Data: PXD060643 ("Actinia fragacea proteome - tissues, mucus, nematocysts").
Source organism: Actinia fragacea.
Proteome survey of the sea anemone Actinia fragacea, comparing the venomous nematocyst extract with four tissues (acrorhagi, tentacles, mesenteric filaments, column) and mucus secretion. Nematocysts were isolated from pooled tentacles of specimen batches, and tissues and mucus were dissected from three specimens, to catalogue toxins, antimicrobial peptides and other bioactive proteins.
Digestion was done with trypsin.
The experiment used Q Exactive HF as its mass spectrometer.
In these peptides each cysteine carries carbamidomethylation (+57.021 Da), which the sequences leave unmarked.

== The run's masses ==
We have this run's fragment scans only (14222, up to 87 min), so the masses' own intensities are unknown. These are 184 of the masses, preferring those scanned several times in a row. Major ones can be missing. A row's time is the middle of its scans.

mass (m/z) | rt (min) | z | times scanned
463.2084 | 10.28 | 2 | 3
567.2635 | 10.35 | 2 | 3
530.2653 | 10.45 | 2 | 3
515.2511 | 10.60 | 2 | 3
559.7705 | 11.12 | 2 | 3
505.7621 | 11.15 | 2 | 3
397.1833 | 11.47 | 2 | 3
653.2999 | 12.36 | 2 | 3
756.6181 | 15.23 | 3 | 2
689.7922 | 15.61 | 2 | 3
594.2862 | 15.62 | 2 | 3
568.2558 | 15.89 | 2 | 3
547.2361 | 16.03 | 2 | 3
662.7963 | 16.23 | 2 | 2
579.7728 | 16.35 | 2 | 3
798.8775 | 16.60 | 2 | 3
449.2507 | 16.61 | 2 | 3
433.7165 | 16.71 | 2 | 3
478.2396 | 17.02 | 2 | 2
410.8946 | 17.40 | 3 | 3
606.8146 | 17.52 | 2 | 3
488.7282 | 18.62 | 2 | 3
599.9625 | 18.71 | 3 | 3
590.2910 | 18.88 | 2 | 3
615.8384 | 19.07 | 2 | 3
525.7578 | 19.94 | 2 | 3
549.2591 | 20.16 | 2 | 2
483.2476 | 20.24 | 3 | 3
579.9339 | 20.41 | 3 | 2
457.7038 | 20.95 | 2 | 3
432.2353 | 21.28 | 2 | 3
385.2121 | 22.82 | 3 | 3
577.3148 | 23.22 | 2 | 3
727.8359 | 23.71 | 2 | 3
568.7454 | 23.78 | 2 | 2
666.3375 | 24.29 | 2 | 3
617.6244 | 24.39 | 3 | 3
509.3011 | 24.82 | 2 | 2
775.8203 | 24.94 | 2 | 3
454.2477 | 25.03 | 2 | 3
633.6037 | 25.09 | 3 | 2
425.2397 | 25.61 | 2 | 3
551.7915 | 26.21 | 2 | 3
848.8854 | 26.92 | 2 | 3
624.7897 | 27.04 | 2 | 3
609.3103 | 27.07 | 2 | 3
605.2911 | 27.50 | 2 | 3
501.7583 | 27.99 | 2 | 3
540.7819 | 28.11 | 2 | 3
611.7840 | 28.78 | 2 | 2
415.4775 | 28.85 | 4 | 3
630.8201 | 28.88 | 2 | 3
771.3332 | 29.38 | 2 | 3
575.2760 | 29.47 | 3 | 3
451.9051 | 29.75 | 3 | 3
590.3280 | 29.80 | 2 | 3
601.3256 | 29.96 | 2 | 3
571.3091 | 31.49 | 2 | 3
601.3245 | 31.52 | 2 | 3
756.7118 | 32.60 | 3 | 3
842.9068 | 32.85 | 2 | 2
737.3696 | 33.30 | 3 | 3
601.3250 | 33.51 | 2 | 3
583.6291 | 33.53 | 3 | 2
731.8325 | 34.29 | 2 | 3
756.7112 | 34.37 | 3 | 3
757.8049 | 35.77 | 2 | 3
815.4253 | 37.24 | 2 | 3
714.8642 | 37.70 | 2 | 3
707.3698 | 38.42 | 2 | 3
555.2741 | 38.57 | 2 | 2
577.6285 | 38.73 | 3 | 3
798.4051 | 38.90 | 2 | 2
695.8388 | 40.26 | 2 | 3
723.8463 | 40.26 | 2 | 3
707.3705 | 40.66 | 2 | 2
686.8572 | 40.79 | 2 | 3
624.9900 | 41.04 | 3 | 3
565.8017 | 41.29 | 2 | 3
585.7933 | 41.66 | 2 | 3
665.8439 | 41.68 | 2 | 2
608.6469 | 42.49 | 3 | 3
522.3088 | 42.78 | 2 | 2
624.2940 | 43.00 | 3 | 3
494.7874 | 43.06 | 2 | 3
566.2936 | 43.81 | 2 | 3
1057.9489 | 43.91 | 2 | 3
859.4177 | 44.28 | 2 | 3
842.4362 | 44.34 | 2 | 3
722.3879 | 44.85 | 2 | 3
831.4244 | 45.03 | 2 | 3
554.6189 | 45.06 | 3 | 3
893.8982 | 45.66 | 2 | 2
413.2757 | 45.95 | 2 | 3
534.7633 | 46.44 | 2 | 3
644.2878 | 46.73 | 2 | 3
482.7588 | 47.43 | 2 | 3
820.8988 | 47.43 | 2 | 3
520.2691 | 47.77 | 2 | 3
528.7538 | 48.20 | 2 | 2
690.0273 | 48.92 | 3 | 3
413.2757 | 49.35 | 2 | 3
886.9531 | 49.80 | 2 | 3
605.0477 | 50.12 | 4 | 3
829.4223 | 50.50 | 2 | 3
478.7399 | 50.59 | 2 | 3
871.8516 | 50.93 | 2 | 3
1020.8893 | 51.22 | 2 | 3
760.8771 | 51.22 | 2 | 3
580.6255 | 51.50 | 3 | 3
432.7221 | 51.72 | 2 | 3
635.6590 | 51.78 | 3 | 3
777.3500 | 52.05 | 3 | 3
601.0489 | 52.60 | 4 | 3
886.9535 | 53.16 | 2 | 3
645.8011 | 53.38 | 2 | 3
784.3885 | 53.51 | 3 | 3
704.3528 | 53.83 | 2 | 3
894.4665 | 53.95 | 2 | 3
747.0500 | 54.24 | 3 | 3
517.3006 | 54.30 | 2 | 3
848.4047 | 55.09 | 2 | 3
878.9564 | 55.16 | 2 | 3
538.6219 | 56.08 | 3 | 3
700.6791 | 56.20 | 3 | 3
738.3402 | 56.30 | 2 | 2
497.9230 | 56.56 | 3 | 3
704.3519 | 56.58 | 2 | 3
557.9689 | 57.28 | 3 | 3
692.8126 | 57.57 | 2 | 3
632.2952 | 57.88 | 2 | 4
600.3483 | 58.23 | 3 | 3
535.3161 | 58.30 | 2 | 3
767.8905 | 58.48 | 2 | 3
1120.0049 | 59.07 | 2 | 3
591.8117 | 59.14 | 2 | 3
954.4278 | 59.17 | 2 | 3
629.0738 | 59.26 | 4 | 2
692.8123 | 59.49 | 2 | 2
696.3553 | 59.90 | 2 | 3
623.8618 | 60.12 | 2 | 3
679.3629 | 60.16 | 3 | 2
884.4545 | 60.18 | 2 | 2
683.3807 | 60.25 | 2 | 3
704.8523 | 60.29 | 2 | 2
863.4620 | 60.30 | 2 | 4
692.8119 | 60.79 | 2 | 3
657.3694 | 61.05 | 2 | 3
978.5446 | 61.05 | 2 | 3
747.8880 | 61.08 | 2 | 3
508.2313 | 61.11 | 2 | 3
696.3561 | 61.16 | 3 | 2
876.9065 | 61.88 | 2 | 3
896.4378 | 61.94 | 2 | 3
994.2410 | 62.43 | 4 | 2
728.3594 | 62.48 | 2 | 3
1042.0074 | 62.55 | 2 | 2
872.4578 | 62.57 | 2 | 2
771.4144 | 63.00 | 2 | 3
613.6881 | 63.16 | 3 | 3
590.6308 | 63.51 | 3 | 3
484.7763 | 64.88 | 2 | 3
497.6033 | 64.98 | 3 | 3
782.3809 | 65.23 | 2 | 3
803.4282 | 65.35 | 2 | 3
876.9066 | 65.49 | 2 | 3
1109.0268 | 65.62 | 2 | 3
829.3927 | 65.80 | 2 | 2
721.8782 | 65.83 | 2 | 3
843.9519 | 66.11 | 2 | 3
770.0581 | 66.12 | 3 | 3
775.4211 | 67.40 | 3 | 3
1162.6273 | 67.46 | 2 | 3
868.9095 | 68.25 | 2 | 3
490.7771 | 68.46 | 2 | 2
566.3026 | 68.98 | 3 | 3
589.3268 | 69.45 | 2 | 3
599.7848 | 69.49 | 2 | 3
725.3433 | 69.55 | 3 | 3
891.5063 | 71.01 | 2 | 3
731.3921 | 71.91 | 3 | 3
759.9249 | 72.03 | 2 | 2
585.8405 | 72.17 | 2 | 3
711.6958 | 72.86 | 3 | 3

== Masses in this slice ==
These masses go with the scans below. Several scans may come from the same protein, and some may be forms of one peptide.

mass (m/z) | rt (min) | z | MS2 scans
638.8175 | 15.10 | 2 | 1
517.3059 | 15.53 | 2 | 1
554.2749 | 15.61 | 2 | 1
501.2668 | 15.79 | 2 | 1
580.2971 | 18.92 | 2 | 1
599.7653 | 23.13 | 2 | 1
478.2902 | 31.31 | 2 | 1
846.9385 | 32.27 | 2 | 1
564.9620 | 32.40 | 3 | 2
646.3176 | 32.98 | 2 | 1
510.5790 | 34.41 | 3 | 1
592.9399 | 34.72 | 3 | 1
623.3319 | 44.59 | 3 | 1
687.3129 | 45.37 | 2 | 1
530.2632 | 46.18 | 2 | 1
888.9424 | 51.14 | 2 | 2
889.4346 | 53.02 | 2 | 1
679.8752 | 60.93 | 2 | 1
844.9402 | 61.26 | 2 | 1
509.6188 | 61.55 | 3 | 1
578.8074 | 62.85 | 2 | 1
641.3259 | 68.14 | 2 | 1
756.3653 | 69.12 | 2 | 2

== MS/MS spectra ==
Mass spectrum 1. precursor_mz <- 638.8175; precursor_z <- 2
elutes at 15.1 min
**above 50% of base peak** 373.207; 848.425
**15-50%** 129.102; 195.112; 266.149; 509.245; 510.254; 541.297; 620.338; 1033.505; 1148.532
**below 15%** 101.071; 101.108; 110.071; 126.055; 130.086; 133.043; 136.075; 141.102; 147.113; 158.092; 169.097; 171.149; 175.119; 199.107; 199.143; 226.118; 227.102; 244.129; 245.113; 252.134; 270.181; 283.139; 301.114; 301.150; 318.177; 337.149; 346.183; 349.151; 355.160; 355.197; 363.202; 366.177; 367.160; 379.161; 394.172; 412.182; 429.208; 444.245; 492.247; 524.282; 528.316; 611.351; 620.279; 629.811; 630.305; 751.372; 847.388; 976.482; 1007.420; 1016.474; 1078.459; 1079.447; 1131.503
Interpretation: KDGQPLEYGGGR
How sure: 99%
Protein: Protein disulfide-isomerase (LOC116295368, A0A6P8I2E5, Actinia tenebrosa)
Interpreted peaks: y(1) (175.119), y(4) (346.183), y(5) (509.245), y(7) (751.372), y(8) (848.425), y(9) (976.482), y(10) (1033.505), y(11) (1148.532), b(2) (244.129), b(3) (301.150), b(4) (429.208), y(1)-NH3 (158.092), y(6)-H2O (620.279), y(10)-NH3 (1016.474), y(11)-NH3 (1131.503), b(2)-H2O (226.118), b(2)-NH3 (227.102), b(3)-H2O (283.139), b(4)-NH3 (412.182), a(1) (101.108), precursor-H2O^2 (629.811), precursor-NH3^2 (630.305), internal DGQ (301.114), imm Q (101.071), imm Y (136.075)

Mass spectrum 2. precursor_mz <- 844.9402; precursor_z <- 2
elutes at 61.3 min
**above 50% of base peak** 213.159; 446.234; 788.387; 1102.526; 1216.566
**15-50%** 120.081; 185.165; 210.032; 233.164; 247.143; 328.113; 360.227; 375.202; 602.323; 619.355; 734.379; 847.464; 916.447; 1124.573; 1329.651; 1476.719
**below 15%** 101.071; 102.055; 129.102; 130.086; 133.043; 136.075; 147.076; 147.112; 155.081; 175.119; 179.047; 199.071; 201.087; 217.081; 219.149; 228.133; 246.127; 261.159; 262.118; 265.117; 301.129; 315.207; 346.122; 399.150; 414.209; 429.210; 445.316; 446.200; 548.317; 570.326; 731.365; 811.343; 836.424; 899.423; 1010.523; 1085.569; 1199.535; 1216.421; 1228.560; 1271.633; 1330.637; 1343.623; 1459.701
Interpretation: IVFINWQGEGVPSSR
How sure: 99%
Protein: Drebrin-like protein B (LOC116297894, A0A6P8I2N6, Actinia tenebrosa)
Interpreted peaks: y(1) (175.119), y(4) (446.234), y(6) (602.323), y(7) (731.365), y(8) (788.387), y(9) (916.447), y(10) (1102.526), y(11) (1216.566), y(12) (1329.651), y(13) (1476.719), b(2) (213.159), b(3) (360.227), y(4)-NH3 (429.210), y(9)-NH3 (899.423), y(11)-NH3 (1199.535), y(13)-NH3 (1459.701), b(5)-NH3 (570.326), a(2) (185.165), precursor-NH3^2 (836.424), internal VF-CO (219.149), internal IN (228.133), internal FI-CO (233.164), internal VF (247.143), internal FI (261.159), internal NW (301.129), internal FIN (375.202), internal INW (414.209), imm Q (101.071), imm E (102.055), imm F (120.081)

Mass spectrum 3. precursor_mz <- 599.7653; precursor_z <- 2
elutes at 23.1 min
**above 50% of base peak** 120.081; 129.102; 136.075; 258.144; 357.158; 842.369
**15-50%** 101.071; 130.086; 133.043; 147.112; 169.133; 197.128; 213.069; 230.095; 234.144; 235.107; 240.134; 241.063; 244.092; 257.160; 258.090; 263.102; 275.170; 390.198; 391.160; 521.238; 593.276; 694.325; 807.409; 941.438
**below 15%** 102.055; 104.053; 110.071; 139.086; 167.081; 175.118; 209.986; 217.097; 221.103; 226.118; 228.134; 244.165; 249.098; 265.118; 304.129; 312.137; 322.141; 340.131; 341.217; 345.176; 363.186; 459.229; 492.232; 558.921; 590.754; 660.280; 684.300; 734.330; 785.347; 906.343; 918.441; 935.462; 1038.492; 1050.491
Interpretation: CPVGTYMDQK
How sure: 99%
Protein: Uncharacterized protein LOC116308701 (LOC116308701, A0A6P8J5P9, Actinia tenebrosa)
Interpreted peaks: y(1) (147.112), y(2) (275.170), y(3) (390.198), y(4) (521.238), y(5) (684.300), y(6) (785.347), y(7) (842.369), y(8) (941.438), y(9) (1038.492), b(2) (258.090), b(3) (357.158), y(1)-H2O (129.102), y(1)-NH3 (130.086), y(2)-H2O (257.160), y(2)-NH3 (258.144), b(6)-H2O (660.280), b(8)-H2O (906.343), a(1) (133.043), a(2) (230.095), precursor-H2O^2 (590.754), internal PV-CO (169.133), internal PV (197.128), internal DQ (244.092), internal TY (265.118), internal GTY-H2O (304.129), internal GTY (322.141), imm Q (101.071), imm M (104.053), imm Y (136.075)

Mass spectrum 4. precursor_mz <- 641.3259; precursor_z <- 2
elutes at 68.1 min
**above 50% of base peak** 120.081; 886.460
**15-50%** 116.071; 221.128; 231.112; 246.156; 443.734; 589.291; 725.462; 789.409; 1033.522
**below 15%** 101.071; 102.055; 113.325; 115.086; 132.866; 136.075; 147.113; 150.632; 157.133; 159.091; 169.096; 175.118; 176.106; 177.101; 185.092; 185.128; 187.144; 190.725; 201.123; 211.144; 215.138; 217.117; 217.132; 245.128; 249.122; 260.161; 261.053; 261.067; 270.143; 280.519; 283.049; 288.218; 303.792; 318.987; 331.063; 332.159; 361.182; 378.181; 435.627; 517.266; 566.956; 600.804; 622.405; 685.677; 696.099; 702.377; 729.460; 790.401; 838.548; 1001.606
Interpretation: FTFPSILDDAR
How sure: 99%
Protein: von Willebrand factor A domain-containing protein 7-like (LOC116307139, A0A6P8J0W6, Actinia tenebrosa)
Interpreted peaks: y(1) (175.118), y(2) (246.156), y(3) (361.182), y(5) (589.291), y(6) (702.377), y(7) (789.409), y(8) (886.460), y(8)^2 (443.734), y(9) (1033.522), y(9)^2 (517.266), b(2) (249.122), b(2)-H2O (231.112), b(3)-H2O (378.181), a(2) (221.128), internal PS (185.092), internal SI (201.123), internal FP-CO (217.132), internal FP (245.128), internal FPS (332.159), imm F (120.081)

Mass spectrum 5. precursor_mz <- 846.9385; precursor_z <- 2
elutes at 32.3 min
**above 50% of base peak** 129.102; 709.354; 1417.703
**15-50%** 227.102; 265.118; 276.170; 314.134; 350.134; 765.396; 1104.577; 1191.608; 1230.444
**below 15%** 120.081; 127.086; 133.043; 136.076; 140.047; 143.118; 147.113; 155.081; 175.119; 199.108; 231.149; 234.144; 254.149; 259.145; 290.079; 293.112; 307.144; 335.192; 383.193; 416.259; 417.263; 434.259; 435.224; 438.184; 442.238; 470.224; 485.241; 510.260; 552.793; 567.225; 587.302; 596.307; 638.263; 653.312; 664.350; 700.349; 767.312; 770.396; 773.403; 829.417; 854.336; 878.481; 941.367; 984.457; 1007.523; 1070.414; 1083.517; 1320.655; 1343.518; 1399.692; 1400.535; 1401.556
Interpretation: FKPESPEITTEVTSK
How sure: 99%
Protein: Protein disulfide-isomerase (LOC116295368, A0A6P8I2E5, Actinia tenebrosa)
Interpreted peaks: y(1) (147.113), y(2) (234.144), y(3) (335.192), y(4) (434.259), y(6) (664.350), y(7) (765.396), y(8) (878.481), y(9) (1007.523), y(10) (1104.577), y(10)^2 (552.793), y(11) (1191.608), y(11)^2 (596.307), y(12) (1320.655), y(13) (1417.703), y(13)^2 (709.354), y(14)^2 (773.403), b(2) (276.170), y(1)-H2O (129.102), y(11)-H2O^2 (587.302), y(13)-H2O (1399.692), y(13)-H2O^2 (700.349), b(2)-NH3 (259.145), b(4)-NH3 (485.241), internal PE-CO (199.108), internal PE (227.102), internal PES (314.134), internal PESPEI (653.312), imm F (120.081)

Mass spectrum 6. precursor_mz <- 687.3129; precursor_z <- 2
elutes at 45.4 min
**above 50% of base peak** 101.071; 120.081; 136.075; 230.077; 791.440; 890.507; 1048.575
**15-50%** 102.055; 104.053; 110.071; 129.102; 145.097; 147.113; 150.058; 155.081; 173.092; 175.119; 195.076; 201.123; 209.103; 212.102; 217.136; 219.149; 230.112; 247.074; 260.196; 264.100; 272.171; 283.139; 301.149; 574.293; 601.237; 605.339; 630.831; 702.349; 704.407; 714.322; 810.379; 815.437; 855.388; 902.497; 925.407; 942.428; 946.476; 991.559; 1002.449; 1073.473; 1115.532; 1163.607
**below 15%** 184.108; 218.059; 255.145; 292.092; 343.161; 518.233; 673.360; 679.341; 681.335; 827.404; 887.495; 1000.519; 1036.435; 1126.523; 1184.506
Interpretation: ATQMDIIHAENM
How sure: 99%
Protein: Radixin-like (LOC116303169, A0A6P8INA7, Actinia tenebrosa)
Interpreted peaks: y(1) (150.058), y(2) (264.100), y(5) (601.237), y(6) (714.322), y(7) (827.404), y(8) (942.428), y(9) (1073.473), b(2) (173.092), b(3) (301.149), y(2)-NH3 (247.074), y(7)-NH3 (810.379), y(8)-NH3 (925.407), y(10)-NH3 (1184.506), b(2)-H2O (155.081), b(3)-H2O (283.139), a(2) (145.097), imm Q (101.071), imm E (102.055), imm M (104.053), imm H (110.071)

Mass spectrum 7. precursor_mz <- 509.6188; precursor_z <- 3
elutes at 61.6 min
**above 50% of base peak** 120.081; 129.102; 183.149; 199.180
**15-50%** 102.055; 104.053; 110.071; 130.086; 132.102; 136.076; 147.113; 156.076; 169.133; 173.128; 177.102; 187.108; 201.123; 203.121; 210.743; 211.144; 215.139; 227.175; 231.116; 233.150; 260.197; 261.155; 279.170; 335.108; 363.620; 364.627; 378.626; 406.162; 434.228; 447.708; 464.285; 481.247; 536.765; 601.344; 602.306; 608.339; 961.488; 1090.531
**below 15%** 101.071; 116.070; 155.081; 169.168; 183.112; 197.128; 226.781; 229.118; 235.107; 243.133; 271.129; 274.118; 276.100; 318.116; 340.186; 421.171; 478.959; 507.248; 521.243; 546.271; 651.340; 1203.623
Interpretation: LLPLESCIHGFLK
How sure: 99%
Protein: SPARC-like (LOC116297971, A0A6P8IBH4, Actinia tenebrosa)
Interpreted peaks: y(1) (147.113), y(2) (260.197), y(4) (464.285), y(5) (601.344), y(8) (961.488), y(8)^2 (481.247), y(9) (1090.531), y(10) (1203.623), y(10)^2 (602.306), y(11)^3 (434.228), b(2) (227.175), y(1)-H2O (129.102), y(1)-NH3 (130.086), y(9)-H2O^2 (536.765), a(2) (199.180), internal PLE (340.186), imm E (102.055), imm H (110.071), imm F (120.081)

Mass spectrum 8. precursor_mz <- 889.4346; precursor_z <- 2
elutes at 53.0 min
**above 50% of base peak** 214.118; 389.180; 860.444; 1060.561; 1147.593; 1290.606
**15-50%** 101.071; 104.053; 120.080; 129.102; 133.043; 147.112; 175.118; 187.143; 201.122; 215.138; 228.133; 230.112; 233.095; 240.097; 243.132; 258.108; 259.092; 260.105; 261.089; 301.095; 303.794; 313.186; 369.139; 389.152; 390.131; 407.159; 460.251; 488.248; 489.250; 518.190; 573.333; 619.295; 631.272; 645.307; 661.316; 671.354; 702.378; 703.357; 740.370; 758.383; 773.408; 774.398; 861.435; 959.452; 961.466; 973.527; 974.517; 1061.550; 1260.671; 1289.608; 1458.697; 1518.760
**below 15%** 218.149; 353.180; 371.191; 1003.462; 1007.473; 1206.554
Interpretation: MQ[Deamidated]EQLSSLSAELNQAK
How sure: 85%
Not ruled out: MQEQ[Deamidated]LSSLSAELNQAK, probability 15%
Localization is not certain.
Protein: Radixin-like (LOC116303169, A0A6P8INA7, Actinia tenebrosa)
Interpreted peaks for the leading candidate: y(1) (147.112), y(2) (218.149), y(4) (460.251), y(5) (573.333), y(6) (702.378), y(7) (773.408), y(8) (860.444), y(9) (973.527), y(10) (1060.561), y(11) (1147.593), y(12) (1260.671), b(2) (261.089), b(3) (390.131), b(4) (518.190), b(5) (631.272), y(1)-H2O (129.102), y(2)-NH3 (201.122), a(2) (233.095), internal EQL-H2O (353.180), internal EQL (371.191), imm Q (101.071), imm M (104.053)

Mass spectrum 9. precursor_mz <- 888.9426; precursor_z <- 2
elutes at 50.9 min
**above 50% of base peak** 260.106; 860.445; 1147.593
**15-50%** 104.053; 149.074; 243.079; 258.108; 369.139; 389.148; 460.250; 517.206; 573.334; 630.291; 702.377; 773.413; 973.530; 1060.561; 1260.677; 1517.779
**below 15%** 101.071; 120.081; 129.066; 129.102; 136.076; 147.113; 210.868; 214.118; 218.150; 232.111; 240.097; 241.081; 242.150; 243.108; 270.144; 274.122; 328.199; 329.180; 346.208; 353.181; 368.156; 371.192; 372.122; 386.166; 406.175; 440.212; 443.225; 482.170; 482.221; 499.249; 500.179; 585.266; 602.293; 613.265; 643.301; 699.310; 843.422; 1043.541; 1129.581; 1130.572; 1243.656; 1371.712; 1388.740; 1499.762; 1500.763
Relative to scan 8, the neutral mass is about 0.98 Da lighter. Recurring here: scan 8's y(5), y(6), y(7), y(8), y(9), y(10), y(11) and y(12). Shifted by that mass: scan 8's b(2) to 260.106, b(3) to 389.148, b(4) to 517.206, b(5) to 630.291.
Interpretation: MQEQLSSLSAELNQAK
How sure: 99%
Protein: Radixin-like (LOC116303169, A0A6P8INA7, Actinia tenebrosa)
Interpreted peaks: y(1) (147.113), y(2) (218.150), y(3) (346.208), y(4) (460.250), y(5) (573.334), y(6) (702.377), y(7) (773.413), y(8) (860.445), y(9) (973.530), y(10) (1060.561), y(11) (1147.593), y(12) (1260.677), y(13) (1388.740), y(14) (1517.779), b(2) (260.106), b(3) (389.148), b(4) (517.206), b(5) (630.291), y(1)-H2O (129.102), y(3)-H2O (328.199), y(3)-NH3 (329.180), y(4)-NH3 (443.225), y(8)-NH3 (843.422), y(10)-NH3 (1043.541), y(11)-H2O (1129.581), y(11)-NH3 (1130.572), y(12)-NH3 (1243.656), y(13)-NH3 (1371.712), y(14)-H2O (1499.762), y(14)-NH3 (1500.763), b(2)-NH3 (243.079), b(3)-NH3 (372.122), b(4)-NH3 (500.179), b(5)-NH3 (613.265), b(6)-H2O (699.310), a(2) (232.111), a(5) (602.293), internal QE-H2O (240.097), internal QL (242.150), internal NQ (243.108), internal QE (258.108), internal EQL-H2O (353.181), internal QEQ-H2O (368.156), internal EQL (371.192), internal QEQ (386.166), internal QEQL (499.249), imm Q (101.071), imm M (104.053)

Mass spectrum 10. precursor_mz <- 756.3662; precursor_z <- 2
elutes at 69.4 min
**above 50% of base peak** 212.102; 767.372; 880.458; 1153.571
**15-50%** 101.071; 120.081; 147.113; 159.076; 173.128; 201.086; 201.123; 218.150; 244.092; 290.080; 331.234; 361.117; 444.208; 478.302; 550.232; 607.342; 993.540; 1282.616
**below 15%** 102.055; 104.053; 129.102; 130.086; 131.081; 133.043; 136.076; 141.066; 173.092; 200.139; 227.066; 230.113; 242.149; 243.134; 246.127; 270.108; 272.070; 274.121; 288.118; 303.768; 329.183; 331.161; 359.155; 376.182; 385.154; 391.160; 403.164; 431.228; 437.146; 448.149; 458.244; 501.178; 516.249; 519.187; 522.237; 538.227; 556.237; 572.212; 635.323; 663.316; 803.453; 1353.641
Interpretation: ASAECILCEFIAK
How sure: 99%
Protein: Prosaposin-like (LOC116298099, A0A6P8I3B0, Actinia tenebrosa)
Interpreted peaks: y(1) (147.113), y(2) (218.150), y(3) (331.234), y(4) (478.302), y(5) (607.342), y(6) (767.372), y(7) (880.458), y(8) (993.540), y(9) (1153.571), y(10) (1282.616), y(11) (1353.641), b(2) (159.076), b(3) (230.113), b(4) (359.155), b(5) (519.187), y(1)-H2O (129.102), y(1)-NH3 (130.086), y(2)-H2O (200.139), y(2)-NH3 (201.123), b(2)-H2O (141.066), b(3)-H2O (212.102), b(5)-H2O (501.178), a(2) (131.081), a(4) (331.161), internal AE-CO (173.092), internal AE (201.086), internal CI-CO (246.127), internal SAE-H2O (270.108), internal EC-H2O (272.070), internal CI (274.121), internal SAE (288.118), internal EC (290.080), internal AEC (361.117), internal ECI-H2O (385.154), internal ECI (403.164), internal CEF (437.146), internal SAEC (448.149), internal ECIL (516.249), internal LCEF (550.232), imm E (102.055), imm F (120.081), imm C(cam) (133.043)

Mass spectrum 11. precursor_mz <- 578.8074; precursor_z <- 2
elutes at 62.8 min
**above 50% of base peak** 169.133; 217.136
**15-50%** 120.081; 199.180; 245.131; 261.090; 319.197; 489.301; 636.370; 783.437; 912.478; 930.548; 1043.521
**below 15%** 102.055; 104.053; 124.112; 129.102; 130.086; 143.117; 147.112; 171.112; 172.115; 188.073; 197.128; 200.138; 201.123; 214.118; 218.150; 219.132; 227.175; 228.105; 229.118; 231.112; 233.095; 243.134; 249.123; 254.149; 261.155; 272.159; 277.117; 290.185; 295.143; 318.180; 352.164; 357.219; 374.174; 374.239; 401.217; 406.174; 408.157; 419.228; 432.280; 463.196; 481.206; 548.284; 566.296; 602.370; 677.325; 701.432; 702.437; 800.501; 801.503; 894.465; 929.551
Interpretation: IMEFFGITAK
How sure: 99%
Protein: Protein disulfide-isomerase (LOC116295368, A0A6P8I2E5, Actinia tenebrosa)
Interpreted peaks: y(1) (147.112), y(2) (218.150), y(3) (319.197), y(4) (432.280), y(5) (489.301), y(6) (636.370), y(7) (783.437), y(8) (912.478), y(9) (1043.521), b(2) (245.131), b(3) (374.174), y(1)-H2O (129.102), y(1)-NH3 (130.086), y(2)-H2O (200.138), y(2)-NH3 (201.123), y(8)-H2O (894.465), a(2) (217.136), internal GI-CO (143.117), internal GI (171.112), internal ME-CO (233.095), internal EF-CO (249.123), internal GIT-H2O (254.149), internal ME (261.090), internal GIT (272.159), internal EF (277.117), internal FF (295.143), internal FGI (318.180), internal FFG (352.164), internal MEF (408.157), internal FGIT (419.228), internal EFFG (481.206), imm E (102.055), imm M (104.053), imm F (120.081)

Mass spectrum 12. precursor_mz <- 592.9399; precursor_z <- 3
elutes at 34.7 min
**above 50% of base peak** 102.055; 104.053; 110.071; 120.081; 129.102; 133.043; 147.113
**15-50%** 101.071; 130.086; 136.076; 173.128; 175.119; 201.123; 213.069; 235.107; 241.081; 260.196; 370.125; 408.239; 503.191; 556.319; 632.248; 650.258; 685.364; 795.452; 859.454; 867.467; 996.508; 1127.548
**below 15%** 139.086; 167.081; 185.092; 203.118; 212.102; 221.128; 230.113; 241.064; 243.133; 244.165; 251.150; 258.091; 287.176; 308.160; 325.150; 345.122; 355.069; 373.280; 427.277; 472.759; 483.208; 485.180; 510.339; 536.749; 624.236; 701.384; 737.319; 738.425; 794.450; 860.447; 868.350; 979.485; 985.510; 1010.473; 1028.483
Interpretation: CPSGTFMEQ[Deamidated]NNHLIK
How sure: 80%
Not ruled out: CPSGTFMEQNN[Deamidated]HLIK, probability 10%; CPSGTFMEQN[Deamidated]NHLIK, probability 10%
Localization is not certain.
Protein: Uncharacterized protein LOC116308701 (LOC116308701, A0A6P8J5P9, Actinia tenebrosa)
Interpreted peaks for the leading candidate: y(1) (147.113), y(2) (260.196), y(3) (373.280), y(4) (510.339), y(6) (738.425), y(7) (867.467), y(8) (996.508), y(9) (1127.548), b(2) (258.091), b(3) (345.122), b(5) (503.191), b(6) (650.258), y(1)-H2O (129.102), y(1)-NH3 (130.086), y(8)-NH3 (979.485), b(5)-H2O (485.180), b(6)-H2O (632.248), a(1) (133.043), internal PS-H2O (167.081), internal PS (185.092), internal HL (251.150), imm E (102.055), imm M (104.053), imm H (110.071), imm F (120.081)

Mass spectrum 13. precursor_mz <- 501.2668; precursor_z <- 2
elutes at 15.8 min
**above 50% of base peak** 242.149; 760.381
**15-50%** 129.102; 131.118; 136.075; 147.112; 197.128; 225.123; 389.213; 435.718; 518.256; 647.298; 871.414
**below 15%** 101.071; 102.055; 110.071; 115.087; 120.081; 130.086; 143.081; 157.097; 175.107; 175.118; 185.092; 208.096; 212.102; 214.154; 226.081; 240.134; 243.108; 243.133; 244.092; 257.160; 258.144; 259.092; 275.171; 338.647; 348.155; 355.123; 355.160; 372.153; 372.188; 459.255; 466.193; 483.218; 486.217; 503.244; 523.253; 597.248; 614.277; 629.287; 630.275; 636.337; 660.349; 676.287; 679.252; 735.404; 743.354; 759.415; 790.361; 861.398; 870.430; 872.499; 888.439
Interpretation: IQLEENQK
How sure: 99%
Protein: Radixin-like (LOC116303169, A0A6P8INA7, Actinia tenebrosa)
Interpreted peaks: y(1) (147.112), y(2) (275.171), y(3) (389.213), y(4) (518.256), y(5) (647.298), y(6) (760.381), y(7) (888.439), b(2) (242.149), y(1)-H2O (129.102), y(1)-NH3 (130.086), y(2)-H2O (257.160), y(2)-NH3 (258.144), y(3)-NH3 (372.188), y(5)-H2O (629.287), y(5)-NH3 (630.275), y(6)-NH3 (743.354), y(7)-H2O (870.430), y(7)-NH3 (871.414), y(7)-H2O^2 (435.718), b(2)-NH3 (225.123), a(2) (214.154), internal EN-H2O (226.081), internal NQ (243.108), internal LE (243.133), internal EN (244.092), internal EE (259.092), internal ENQ (372.153), internal LEEN (486.217), imm Q (101.071), imm E (102.055)

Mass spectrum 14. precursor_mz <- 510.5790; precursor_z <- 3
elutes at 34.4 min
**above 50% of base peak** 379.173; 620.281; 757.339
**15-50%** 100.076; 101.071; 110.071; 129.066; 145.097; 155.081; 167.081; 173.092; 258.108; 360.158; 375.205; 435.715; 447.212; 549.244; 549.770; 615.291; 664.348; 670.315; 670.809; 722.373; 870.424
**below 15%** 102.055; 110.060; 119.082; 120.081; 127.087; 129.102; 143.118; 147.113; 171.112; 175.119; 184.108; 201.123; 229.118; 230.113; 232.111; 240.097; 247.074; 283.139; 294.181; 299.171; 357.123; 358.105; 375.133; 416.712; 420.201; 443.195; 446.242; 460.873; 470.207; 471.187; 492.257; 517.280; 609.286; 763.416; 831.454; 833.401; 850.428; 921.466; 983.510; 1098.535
Relative to scan 6, this peptide measures about 156.10 Da heavier. Recurring here: scan 6's b(2). Moved by the same mass: that scan's y(2) to 420.201 (y(3) here), y(5) to 757.339 (y(6) here), y(6) to 870.424 (y(7) here), y(7) to 983.510 (y(8) here), y(8) to 1098.535 (y(9) here).
Interpretation: ATQMDIIHAENMR
How sure: 99%
Protein: Radixin-like (LOC116303169, A0A6P8INA7, Actinia tenebrosa)
Interpreted peaks: y(1) (175.119), y(3) (420.201), y(4) (549.244), y(5) (620.281), y(6) (757.339), y(6)^2 (379.173), y(7) (870.424), y(7)^2 (435.715), y(8) (983.510), y(8)^2 (492.257), y(9) (1098.535), y(9)^2 (549.770), y(10)^2 (615.291), b(2) (173.092), y(11)-H2O^2 (670.315), y(11)-NH3^2 (670.809), b(2)-H2O (155.081), b(3)-H2O (283.139), b(8)-NH3^2 (447.212), a(2) (145.097), internal DI-CO (201.123), internal DI (229.118), internal TQ (230.113), internal MD (247.074), internal MDI (360.158), internal QMD (375.133), imm Q (101.071), imm E (102.055), imm H (110.071)

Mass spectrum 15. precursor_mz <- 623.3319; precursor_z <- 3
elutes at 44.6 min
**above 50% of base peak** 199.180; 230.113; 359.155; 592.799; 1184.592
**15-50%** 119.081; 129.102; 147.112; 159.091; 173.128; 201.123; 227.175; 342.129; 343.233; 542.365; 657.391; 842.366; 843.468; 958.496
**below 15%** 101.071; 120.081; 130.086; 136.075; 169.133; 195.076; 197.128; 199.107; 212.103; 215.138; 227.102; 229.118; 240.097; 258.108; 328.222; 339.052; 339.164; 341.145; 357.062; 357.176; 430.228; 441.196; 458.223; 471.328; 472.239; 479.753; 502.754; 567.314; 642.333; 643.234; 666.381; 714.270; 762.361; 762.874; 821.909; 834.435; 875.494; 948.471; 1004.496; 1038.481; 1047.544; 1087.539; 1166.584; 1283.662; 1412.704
Interpretation: LLTQEVPEDWDAKPVK
How sure: 99%
Protein: Protein disulfide-isomerase (LOC116295368, A0A6P8I2E5, Actinia tenebrosa)
Interpreted peaks: y(1) (147.112), y(3) (343.233), y(4) (471.328), y(5) (542.365), y(6) (657.391), y(7) (843.468), y(8) (958.496), y(8)^2 (479.753), y(9) (1087.539), y(10) (1184.592), y(10)^2 (592.799), y(11) (1283.662), y(11)^2 (642.333), y(12) (1412.704), b(2) (227.175), b(3) (328.222), y(1)-H2O (129.102), y(1)-NH3 (130.086), y(10)-H2O (1166.584), b(5)-H2O (567.314), b(6)-H2O (666.381), a(2) (199.180), internal VP-CO (169.133), internal VP (197.128), internal PE-CO (199.107), internal EV-CO (201.123), internal TQ-H2O (212.103), internal LT (215.138), internal PE (227.102), internal EV (229.118), internal TQ (230.113), internal QE-H2O (240.097), internal QE (258.108), internal QEV-H2O (339.164), internal TQE-H2O (341.145), internal PED (342.129), internal QEV (357.176), internal TQE (359.155), internal VPED (441.196), internal TQEV (458.223), internal LTQE (472.239), internal PEDWD (643.234), internal PEDWDA (714.270), imm Q (101.071), imm W (159.091)

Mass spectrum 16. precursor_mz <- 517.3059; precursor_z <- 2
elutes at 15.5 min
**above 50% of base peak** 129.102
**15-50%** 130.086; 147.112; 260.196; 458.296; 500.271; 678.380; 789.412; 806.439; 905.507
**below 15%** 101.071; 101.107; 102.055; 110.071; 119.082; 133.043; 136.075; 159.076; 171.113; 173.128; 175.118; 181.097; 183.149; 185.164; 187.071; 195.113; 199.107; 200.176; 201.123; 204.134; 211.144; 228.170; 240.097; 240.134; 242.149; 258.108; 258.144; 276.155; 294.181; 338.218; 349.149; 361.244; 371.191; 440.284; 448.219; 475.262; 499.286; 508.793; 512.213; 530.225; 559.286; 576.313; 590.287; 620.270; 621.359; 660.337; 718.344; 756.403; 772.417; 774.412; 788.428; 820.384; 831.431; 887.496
Interpretation: KVQGYPTIK
How sure: 99%
Protein: Protein disulfide-isomerase (LOC116295368, A0A6P8I2E5, Actinia tenebrosa)
Interpreted peaks: y(1) (147.112), y(2) (260.196), y(3) (361.244), y(4) (458.296), y(5) (621.359), y(6) (678.380), y(7) (806.439), y(8) (905.507), b(2) (228.170), b(5) (576.313), b(7) (774.412), b(8) (887.496), y(1)-H2O (129.102), y(1)-NH3 (130.086), y(4)-H2O (440.284), y(7)-H2O (788.428), y(7)-NH3 (789.412), b(2)-NH3 (211.144), b(3)-H2O (338.218), b(5)-NH3 (559.286), b(7)-H2O (756.403), a(1) (101.107), a(2) (200.176), precursor-NH3^2 (508.793), internal PT-CO (171.113), internal PT-H2O (181.097), internal PT (199.107), internal QGY (349.149), internal VQGY (448.219), imm Q (101.071), imm Y (136.075)

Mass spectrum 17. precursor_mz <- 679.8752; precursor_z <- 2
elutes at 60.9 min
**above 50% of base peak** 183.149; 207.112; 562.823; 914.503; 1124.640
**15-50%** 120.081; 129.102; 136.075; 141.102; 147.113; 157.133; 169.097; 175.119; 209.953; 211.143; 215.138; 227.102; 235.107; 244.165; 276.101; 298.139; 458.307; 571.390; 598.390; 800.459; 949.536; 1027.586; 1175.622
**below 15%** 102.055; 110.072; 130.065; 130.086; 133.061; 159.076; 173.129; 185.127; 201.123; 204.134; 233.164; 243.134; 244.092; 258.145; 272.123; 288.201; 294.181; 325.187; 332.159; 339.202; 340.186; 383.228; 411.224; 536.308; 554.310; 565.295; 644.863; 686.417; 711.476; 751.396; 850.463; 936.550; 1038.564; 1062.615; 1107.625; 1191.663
Interpretation: SFPINNDIGLLR
How sure: 99%
Protein: Coatomer subunit delta (LOC116287257, A0A6P8H2C2, Actinia tenebrosa)
Interpreted peaks: y(1) (175.119), y(2) (288.201), y(4) (458.307), y(5) (571.390), y(6) (686.417), y(7) (800.459), y(8) (914.503), y(9) (1027.586), y(10) (1124.640), y(10)^2 (562.823), b(2) (235.107), b(3) (332.159), y(10)-NH3^2 (554.310), a(2) (207.112), internal PI-CO (183.149), internal PI (211.143), internal PIN (325.187), imm F (120.081)

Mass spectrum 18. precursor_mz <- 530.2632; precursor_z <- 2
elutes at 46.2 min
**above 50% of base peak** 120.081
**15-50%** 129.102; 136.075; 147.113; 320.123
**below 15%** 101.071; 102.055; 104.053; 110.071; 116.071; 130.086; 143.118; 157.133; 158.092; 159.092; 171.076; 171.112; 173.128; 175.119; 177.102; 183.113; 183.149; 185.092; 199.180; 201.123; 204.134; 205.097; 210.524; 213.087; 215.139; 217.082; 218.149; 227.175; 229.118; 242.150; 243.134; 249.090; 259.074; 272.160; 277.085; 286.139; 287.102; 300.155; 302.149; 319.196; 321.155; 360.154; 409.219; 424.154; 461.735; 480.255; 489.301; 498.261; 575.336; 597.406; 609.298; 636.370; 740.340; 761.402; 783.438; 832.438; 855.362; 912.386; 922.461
Against scan 11, this peptide measures about 97.09 Da lighter. Shared peaks include that scan's y(1), y(2), y(3), y(5), y(6) and y(7). Shifted by that mass: that scan's b(3) to 277.085 (b(2) here).
Interpretation: M[Oxidation]EFFGITAK
How sure: 99%
Protein: Protein disulfide-isomerase (LOC116295368, A0A6P8I2E5, Actinia tenebrosa)
Interpreted peaks: y(1) (147.113), y(2) (218.149), y(3) (319.196), y(5) (489.301), y(6) (636.370), y(7) (783.438), b(2) (277.085), b(3) (424.154), y(1)-H2O (129.102), y(1)-NH3 (130.086), y(2)-NH3 (201.123), b(2)-CH4SO (213.087), b(2)-H2O (259.074), b(3)-CH4SO (360.154), a(2) (249.090), precursor-CH4SO^2 (498.261), internal GI-CO (143.118), internal GI (171.112), internal FG-CO (177.102), internal FG (205.097), internal IT (215.139), internal GIT (272.160), imm E (102.055), imm M (104.053), imm F (120.081)

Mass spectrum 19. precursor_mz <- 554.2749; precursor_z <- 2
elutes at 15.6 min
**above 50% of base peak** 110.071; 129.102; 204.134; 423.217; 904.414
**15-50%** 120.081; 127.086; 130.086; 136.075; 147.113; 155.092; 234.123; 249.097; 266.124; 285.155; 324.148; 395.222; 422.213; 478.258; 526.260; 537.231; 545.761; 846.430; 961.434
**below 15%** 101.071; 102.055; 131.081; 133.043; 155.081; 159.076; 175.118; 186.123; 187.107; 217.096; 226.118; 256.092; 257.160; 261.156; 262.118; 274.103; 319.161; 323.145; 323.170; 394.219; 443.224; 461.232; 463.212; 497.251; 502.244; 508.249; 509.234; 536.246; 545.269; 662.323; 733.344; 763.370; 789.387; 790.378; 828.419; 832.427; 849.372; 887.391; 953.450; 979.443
Interpretation: NFLREEDGK
How sure: 99%
Protein: Profilin (LOC116295971, A0A6P8HWP0, Actinia tenebrosa)
Interpreted peaks: y(1) (147.113), y(2) (204.134), y(3) (319.161), y(6) (733.344), y(7) (846.430), y(8)^2 (497.251), b(2) (262.118), b(6) (789.387), b(7) (904.414), b(8) (961.434), y(1)-H2O (129.102), y(1)-NH3 (130.086), y(2)-H2O (186.123), y(2)-NH3 (187.107), y(7)-H2O (828.419), b(7)-NH3 (887.391), a(2) (234.123), precursor-H2O^2 (545.269), precursor-NH3^2 (545.761), imm E (102.055), imm F (120.081)

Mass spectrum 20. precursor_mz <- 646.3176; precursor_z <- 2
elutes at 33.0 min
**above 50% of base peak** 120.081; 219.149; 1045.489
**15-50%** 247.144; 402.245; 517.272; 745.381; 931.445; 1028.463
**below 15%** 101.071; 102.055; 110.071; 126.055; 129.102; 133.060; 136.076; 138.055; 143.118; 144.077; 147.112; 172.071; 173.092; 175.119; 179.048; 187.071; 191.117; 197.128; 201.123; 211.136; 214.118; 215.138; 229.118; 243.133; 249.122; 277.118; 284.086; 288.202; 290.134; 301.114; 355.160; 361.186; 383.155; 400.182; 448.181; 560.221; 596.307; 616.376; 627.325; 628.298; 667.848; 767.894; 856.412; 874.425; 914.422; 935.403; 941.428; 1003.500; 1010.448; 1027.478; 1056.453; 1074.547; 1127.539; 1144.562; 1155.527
Interpretation: FVNGEVEDNLR
How sure: 99%
Protein: Protein disulfide-isomerase (LOC116295368, A0A6P8I2E5, Actinia tenebrosa)
Interpreted peaks: y(1) (175.119), y(2) (288.202), y(3) (402.245), y(4) (517.272), y(6) (745.381), y(7) (874.425), y(8) (931.445), y(9) (1045.489), y(10) (1144.562), b(2) (247.144), b(3) (361.186), y(7)-H2O (856.412), y(8)-NH3 (914.422), y(9)-H2O (1027.478), y(9)-NH3 (1028.463), y(10)-NH3 (1127.539), a(2) (219.149), internal NG-CO (144.077), internal NG (172.071), internal GE (187.071), internal EV-CO (201.123), internal VN (214.118), internal EV (229.118), internal NGE (301.114), internal VNGE (400.182), imm E (102.055), imm F (120.081)

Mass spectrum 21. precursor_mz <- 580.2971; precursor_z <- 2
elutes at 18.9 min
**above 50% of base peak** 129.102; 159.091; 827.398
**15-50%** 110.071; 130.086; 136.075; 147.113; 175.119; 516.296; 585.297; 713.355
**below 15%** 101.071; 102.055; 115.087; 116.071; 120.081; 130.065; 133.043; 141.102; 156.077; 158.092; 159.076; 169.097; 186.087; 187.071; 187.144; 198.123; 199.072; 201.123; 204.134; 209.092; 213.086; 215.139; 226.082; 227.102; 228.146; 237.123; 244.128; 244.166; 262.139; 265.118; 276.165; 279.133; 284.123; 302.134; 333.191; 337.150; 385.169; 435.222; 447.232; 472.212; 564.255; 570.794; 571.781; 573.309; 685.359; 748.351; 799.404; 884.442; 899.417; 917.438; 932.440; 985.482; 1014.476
Interpretation: ARDELQNWK
How sure: 99%
Protein: Myosin-3-like (LOC116298278, A0A6P8I4X8, Actinia tenebrosa)
Interpreted peaks: y(1) (147.113), y(2) (333.191), y(3) (447.232), y(7) (932.440), b(2) (228.146), b(4) (472.212), b(5) (585.297), b(6) (713.355), b(7) (827.398), y(1)-H2O (129.102), y(1)-NH3 (130.086), y(6)-H2O (799.404), a(6) (685.359), precursor-NH3^2 (571.781), imm Q (101.071), imm E (102.055), imm W (159.091)

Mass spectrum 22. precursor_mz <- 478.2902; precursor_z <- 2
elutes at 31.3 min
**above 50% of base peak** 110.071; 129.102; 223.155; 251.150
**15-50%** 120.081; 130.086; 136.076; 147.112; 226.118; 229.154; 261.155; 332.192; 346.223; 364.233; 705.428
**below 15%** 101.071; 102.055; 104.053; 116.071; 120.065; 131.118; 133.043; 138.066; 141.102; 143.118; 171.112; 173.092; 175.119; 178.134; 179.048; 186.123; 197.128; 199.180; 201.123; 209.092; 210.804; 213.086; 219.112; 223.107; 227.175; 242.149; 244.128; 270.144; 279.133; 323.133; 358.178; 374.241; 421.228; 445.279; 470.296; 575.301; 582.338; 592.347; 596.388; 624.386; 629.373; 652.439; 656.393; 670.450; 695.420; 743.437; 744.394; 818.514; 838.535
Interpretation: HILLFANK
How sure: 99%
Protein: Protein disulfide-isomerase (LOC116295368, A0A6P8I2E5, Actinia tenebrosa)
Interpreted peaks: y(1) (147.112), y(2) (261.155), y(3) (332.192), y(5) (592.347), y(6) (705.428), y(7) (818.514), b(2) (251.150), b(3) (364.233), b(5) (624.386), b(6) (695.420), y(1)-H2O (129.102), y(1)-NH3 (130.086), y(2)-NH3 (244.128), b(3)-H2O (346.223), a(2) (223.155), a(5) (596.388), internal IL-CO (199.180), internal FA (219.112), internal IL (227.175), internal LLF (374.241), internal LLFA (445.279), imm H (110.071), imm F (120.081)

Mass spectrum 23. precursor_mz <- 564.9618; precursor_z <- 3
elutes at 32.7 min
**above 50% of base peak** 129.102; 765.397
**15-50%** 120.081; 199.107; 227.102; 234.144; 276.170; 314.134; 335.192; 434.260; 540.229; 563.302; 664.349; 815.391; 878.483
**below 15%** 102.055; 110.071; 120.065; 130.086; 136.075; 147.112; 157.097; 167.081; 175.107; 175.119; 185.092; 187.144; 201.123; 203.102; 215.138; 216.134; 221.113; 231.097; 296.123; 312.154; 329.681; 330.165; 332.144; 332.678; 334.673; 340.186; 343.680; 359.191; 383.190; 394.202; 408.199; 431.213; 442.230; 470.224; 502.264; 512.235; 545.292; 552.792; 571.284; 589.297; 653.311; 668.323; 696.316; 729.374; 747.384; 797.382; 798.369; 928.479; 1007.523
The same neutral mass as scan 5, at another charge and at about the same time. The peaks in common include scan 5's y(2), y(3), y(4), y(6), y(7), y(8), y(9) and y(10)^2.
Interpretation: FKPESPEITTEVTSK
How sure: 99%
Protein: Protein disulfide-isomerase (LOC116295368, A0A6P8I2E5, Actinia tenebrosa)
Interpreted peaks: y(1) (147.112), y(2) (234.144), y(3) (335.192), y(4) (434.260), y(5) (563.302), y(6) (664.349), y(6)^2 (332.678), y(7) (765.397), y(8) (878.483), y(9) (1007.523), y(10)^2 (552.792), b(2) (276.170), b(4) (502.264), b(5) (589.297), b(6)^2 (343.680), b(7) (815.391), b(7)^2 (408.199), b(8) (928.479), y(1)-H2O (129.102), y(1)-NH3 (130.086), y(2)-H2O (216.134), y(5)-H2O (545.292), y(7)-H2O (747.384), b(5)-H2O (571.284), b(6)-H2O^2 (334.673), b(7)-H2O (797.382), b(7)-NH3 (798.369), internal SP-CO (157.097), internal SP-H2O (167.081), internal TT-CO (175.107), internal SP (185.092), internal IT-CO (187.144), internal PE-CO (199.107), internal VT (201.123), internal TT (203.102), internal IT (215.138), internal PE (227.102), internal TE (231.097), internal PES-H2O (296.123), internal TEV-H2O (312.154), internal PES (314.134), internal TEV (330.165), internal TTE (332.144), internal PEI (340.186), internal TTEV (431.213), internal KPES (442.230), internal PESPE (540.229), internal PESPEI (653.311), imm E (102.055), imm F (120.081)

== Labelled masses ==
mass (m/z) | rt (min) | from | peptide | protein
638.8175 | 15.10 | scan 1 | KDGQPLEYGGGR | Protein disulfide-isomerase (A0A6P8I2E5)
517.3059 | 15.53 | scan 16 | KVQGYPTIK | Protein disulfide-isomerase (A0A6P8I2E5)
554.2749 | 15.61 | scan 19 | NFLREEDGK | Profilin (A0A6P8HWP0)
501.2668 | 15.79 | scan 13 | IQLEENQK | Radixin-like (A0A6P8INA7)
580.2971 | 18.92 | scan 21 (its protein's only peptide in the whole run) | ARDELQNWK | Myosin-3-like (A0A6P8I4X8) (rests on one peptide)
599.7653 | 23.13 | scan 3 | CPVGTYMDQK | Uncharacterized protein LOC116308701 (A0A6P8J5P9)
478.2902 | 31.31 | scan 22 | HILLFANK | Protein disulfide-isomerase (A0A6P8I2E5)
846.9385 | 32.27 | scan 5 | FKPESPEITTEVTSK | Protein disulfide-isomerase (A0A6P8I2E5)
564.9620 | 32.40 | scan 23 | FKPESPEITTEVTSK | Protein disulfide-isomerase (A0A6P8I2E5)
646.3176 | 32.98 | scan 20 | FVNGEVEDNLR | Protein disulfide-isomerase (A0A6P8I2E5)
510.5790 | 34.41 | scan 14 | ATQMDIIHAENMR | Radixin-like (A0A6P8INA7)
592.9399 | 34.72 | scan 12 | CPSGTFMEQ[Deamidated]NNHLIK (site uncertain) | Uncharacterized protein LOC116308701 (A0A6P8J5P9)
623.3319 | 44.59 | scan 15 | LLTQEVPEDWDAKPVK | Protein disulfide-isomerase (A0A6P8I2E5)
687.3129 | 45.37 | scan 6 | ATQMDIIHAENM | Radixin-like (A0A6P8INA7)
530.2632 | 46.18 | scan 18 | M[Oxidation]EFFGITAK | Protein disulfide-isomerase (A0A6P8I2E5)
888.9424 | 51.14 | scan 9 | MQEQLSSLSAELNQAK | Radixin-like (A0A6P8INA7)
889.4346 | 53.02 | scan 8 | MQ[Deamidated]EQLSSLSAELNQAK (site uncertain) | Radixin-like (A0A6P8INA7)
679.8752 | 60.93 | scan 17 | SFPINNDIGLLR | Coatomer subunit delta (A0A6P8H2C2)
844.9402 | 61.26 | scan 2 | IVFINWQGEGVPSSR | Drebrin-like protein B (A0A6P8I2N6)
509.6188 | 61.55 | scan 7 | LLPLESCIHGFLK | SPARC-like (A0A6P8IBH4)
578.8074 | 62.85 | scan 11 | IMEFFGITAK | Protein disulfide-isomerase (A0A6P8I2E5)
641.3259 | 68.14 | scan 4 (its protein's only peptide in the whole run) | FTFPSILDDAR | von Willebrand factor A domain-containing protein 7-like (A0A6P8J0W6) (rests on one peptide)
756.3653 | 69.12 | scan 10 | ASAECILCEFIAK | Prosaposin-like (A0A6P8I3B0)

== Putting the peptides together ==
- Scans 1, 5, 11, 15, 16, 18, 20, 22 and 23: 8 peptides of Protein disulfide-isomerase (LOC116295368, A0A6P8I2E5, Actinia tenebrosa). These scans cover residues 95-103, 106-117, 252-259, 286-306, 324-338 and 352-367 of its 517 residues.
- Scans 3 and 12: 2 peptides of Uncharacterized protein LOC116308701 (LOC116308701, A0A6P8J5P9, Actinia tenebrosa). These scans cover residues 646-655 and 702-716 of its 1300 residues.
- Scans 6, 8, 9, 13 and 14: 4 peptides of Radixin-like (LOC116303169, A0A6P8INA7, Actinia tenebrosa). These scans cover residues 432-439, 502-517 and 522-534 of its 561 residues.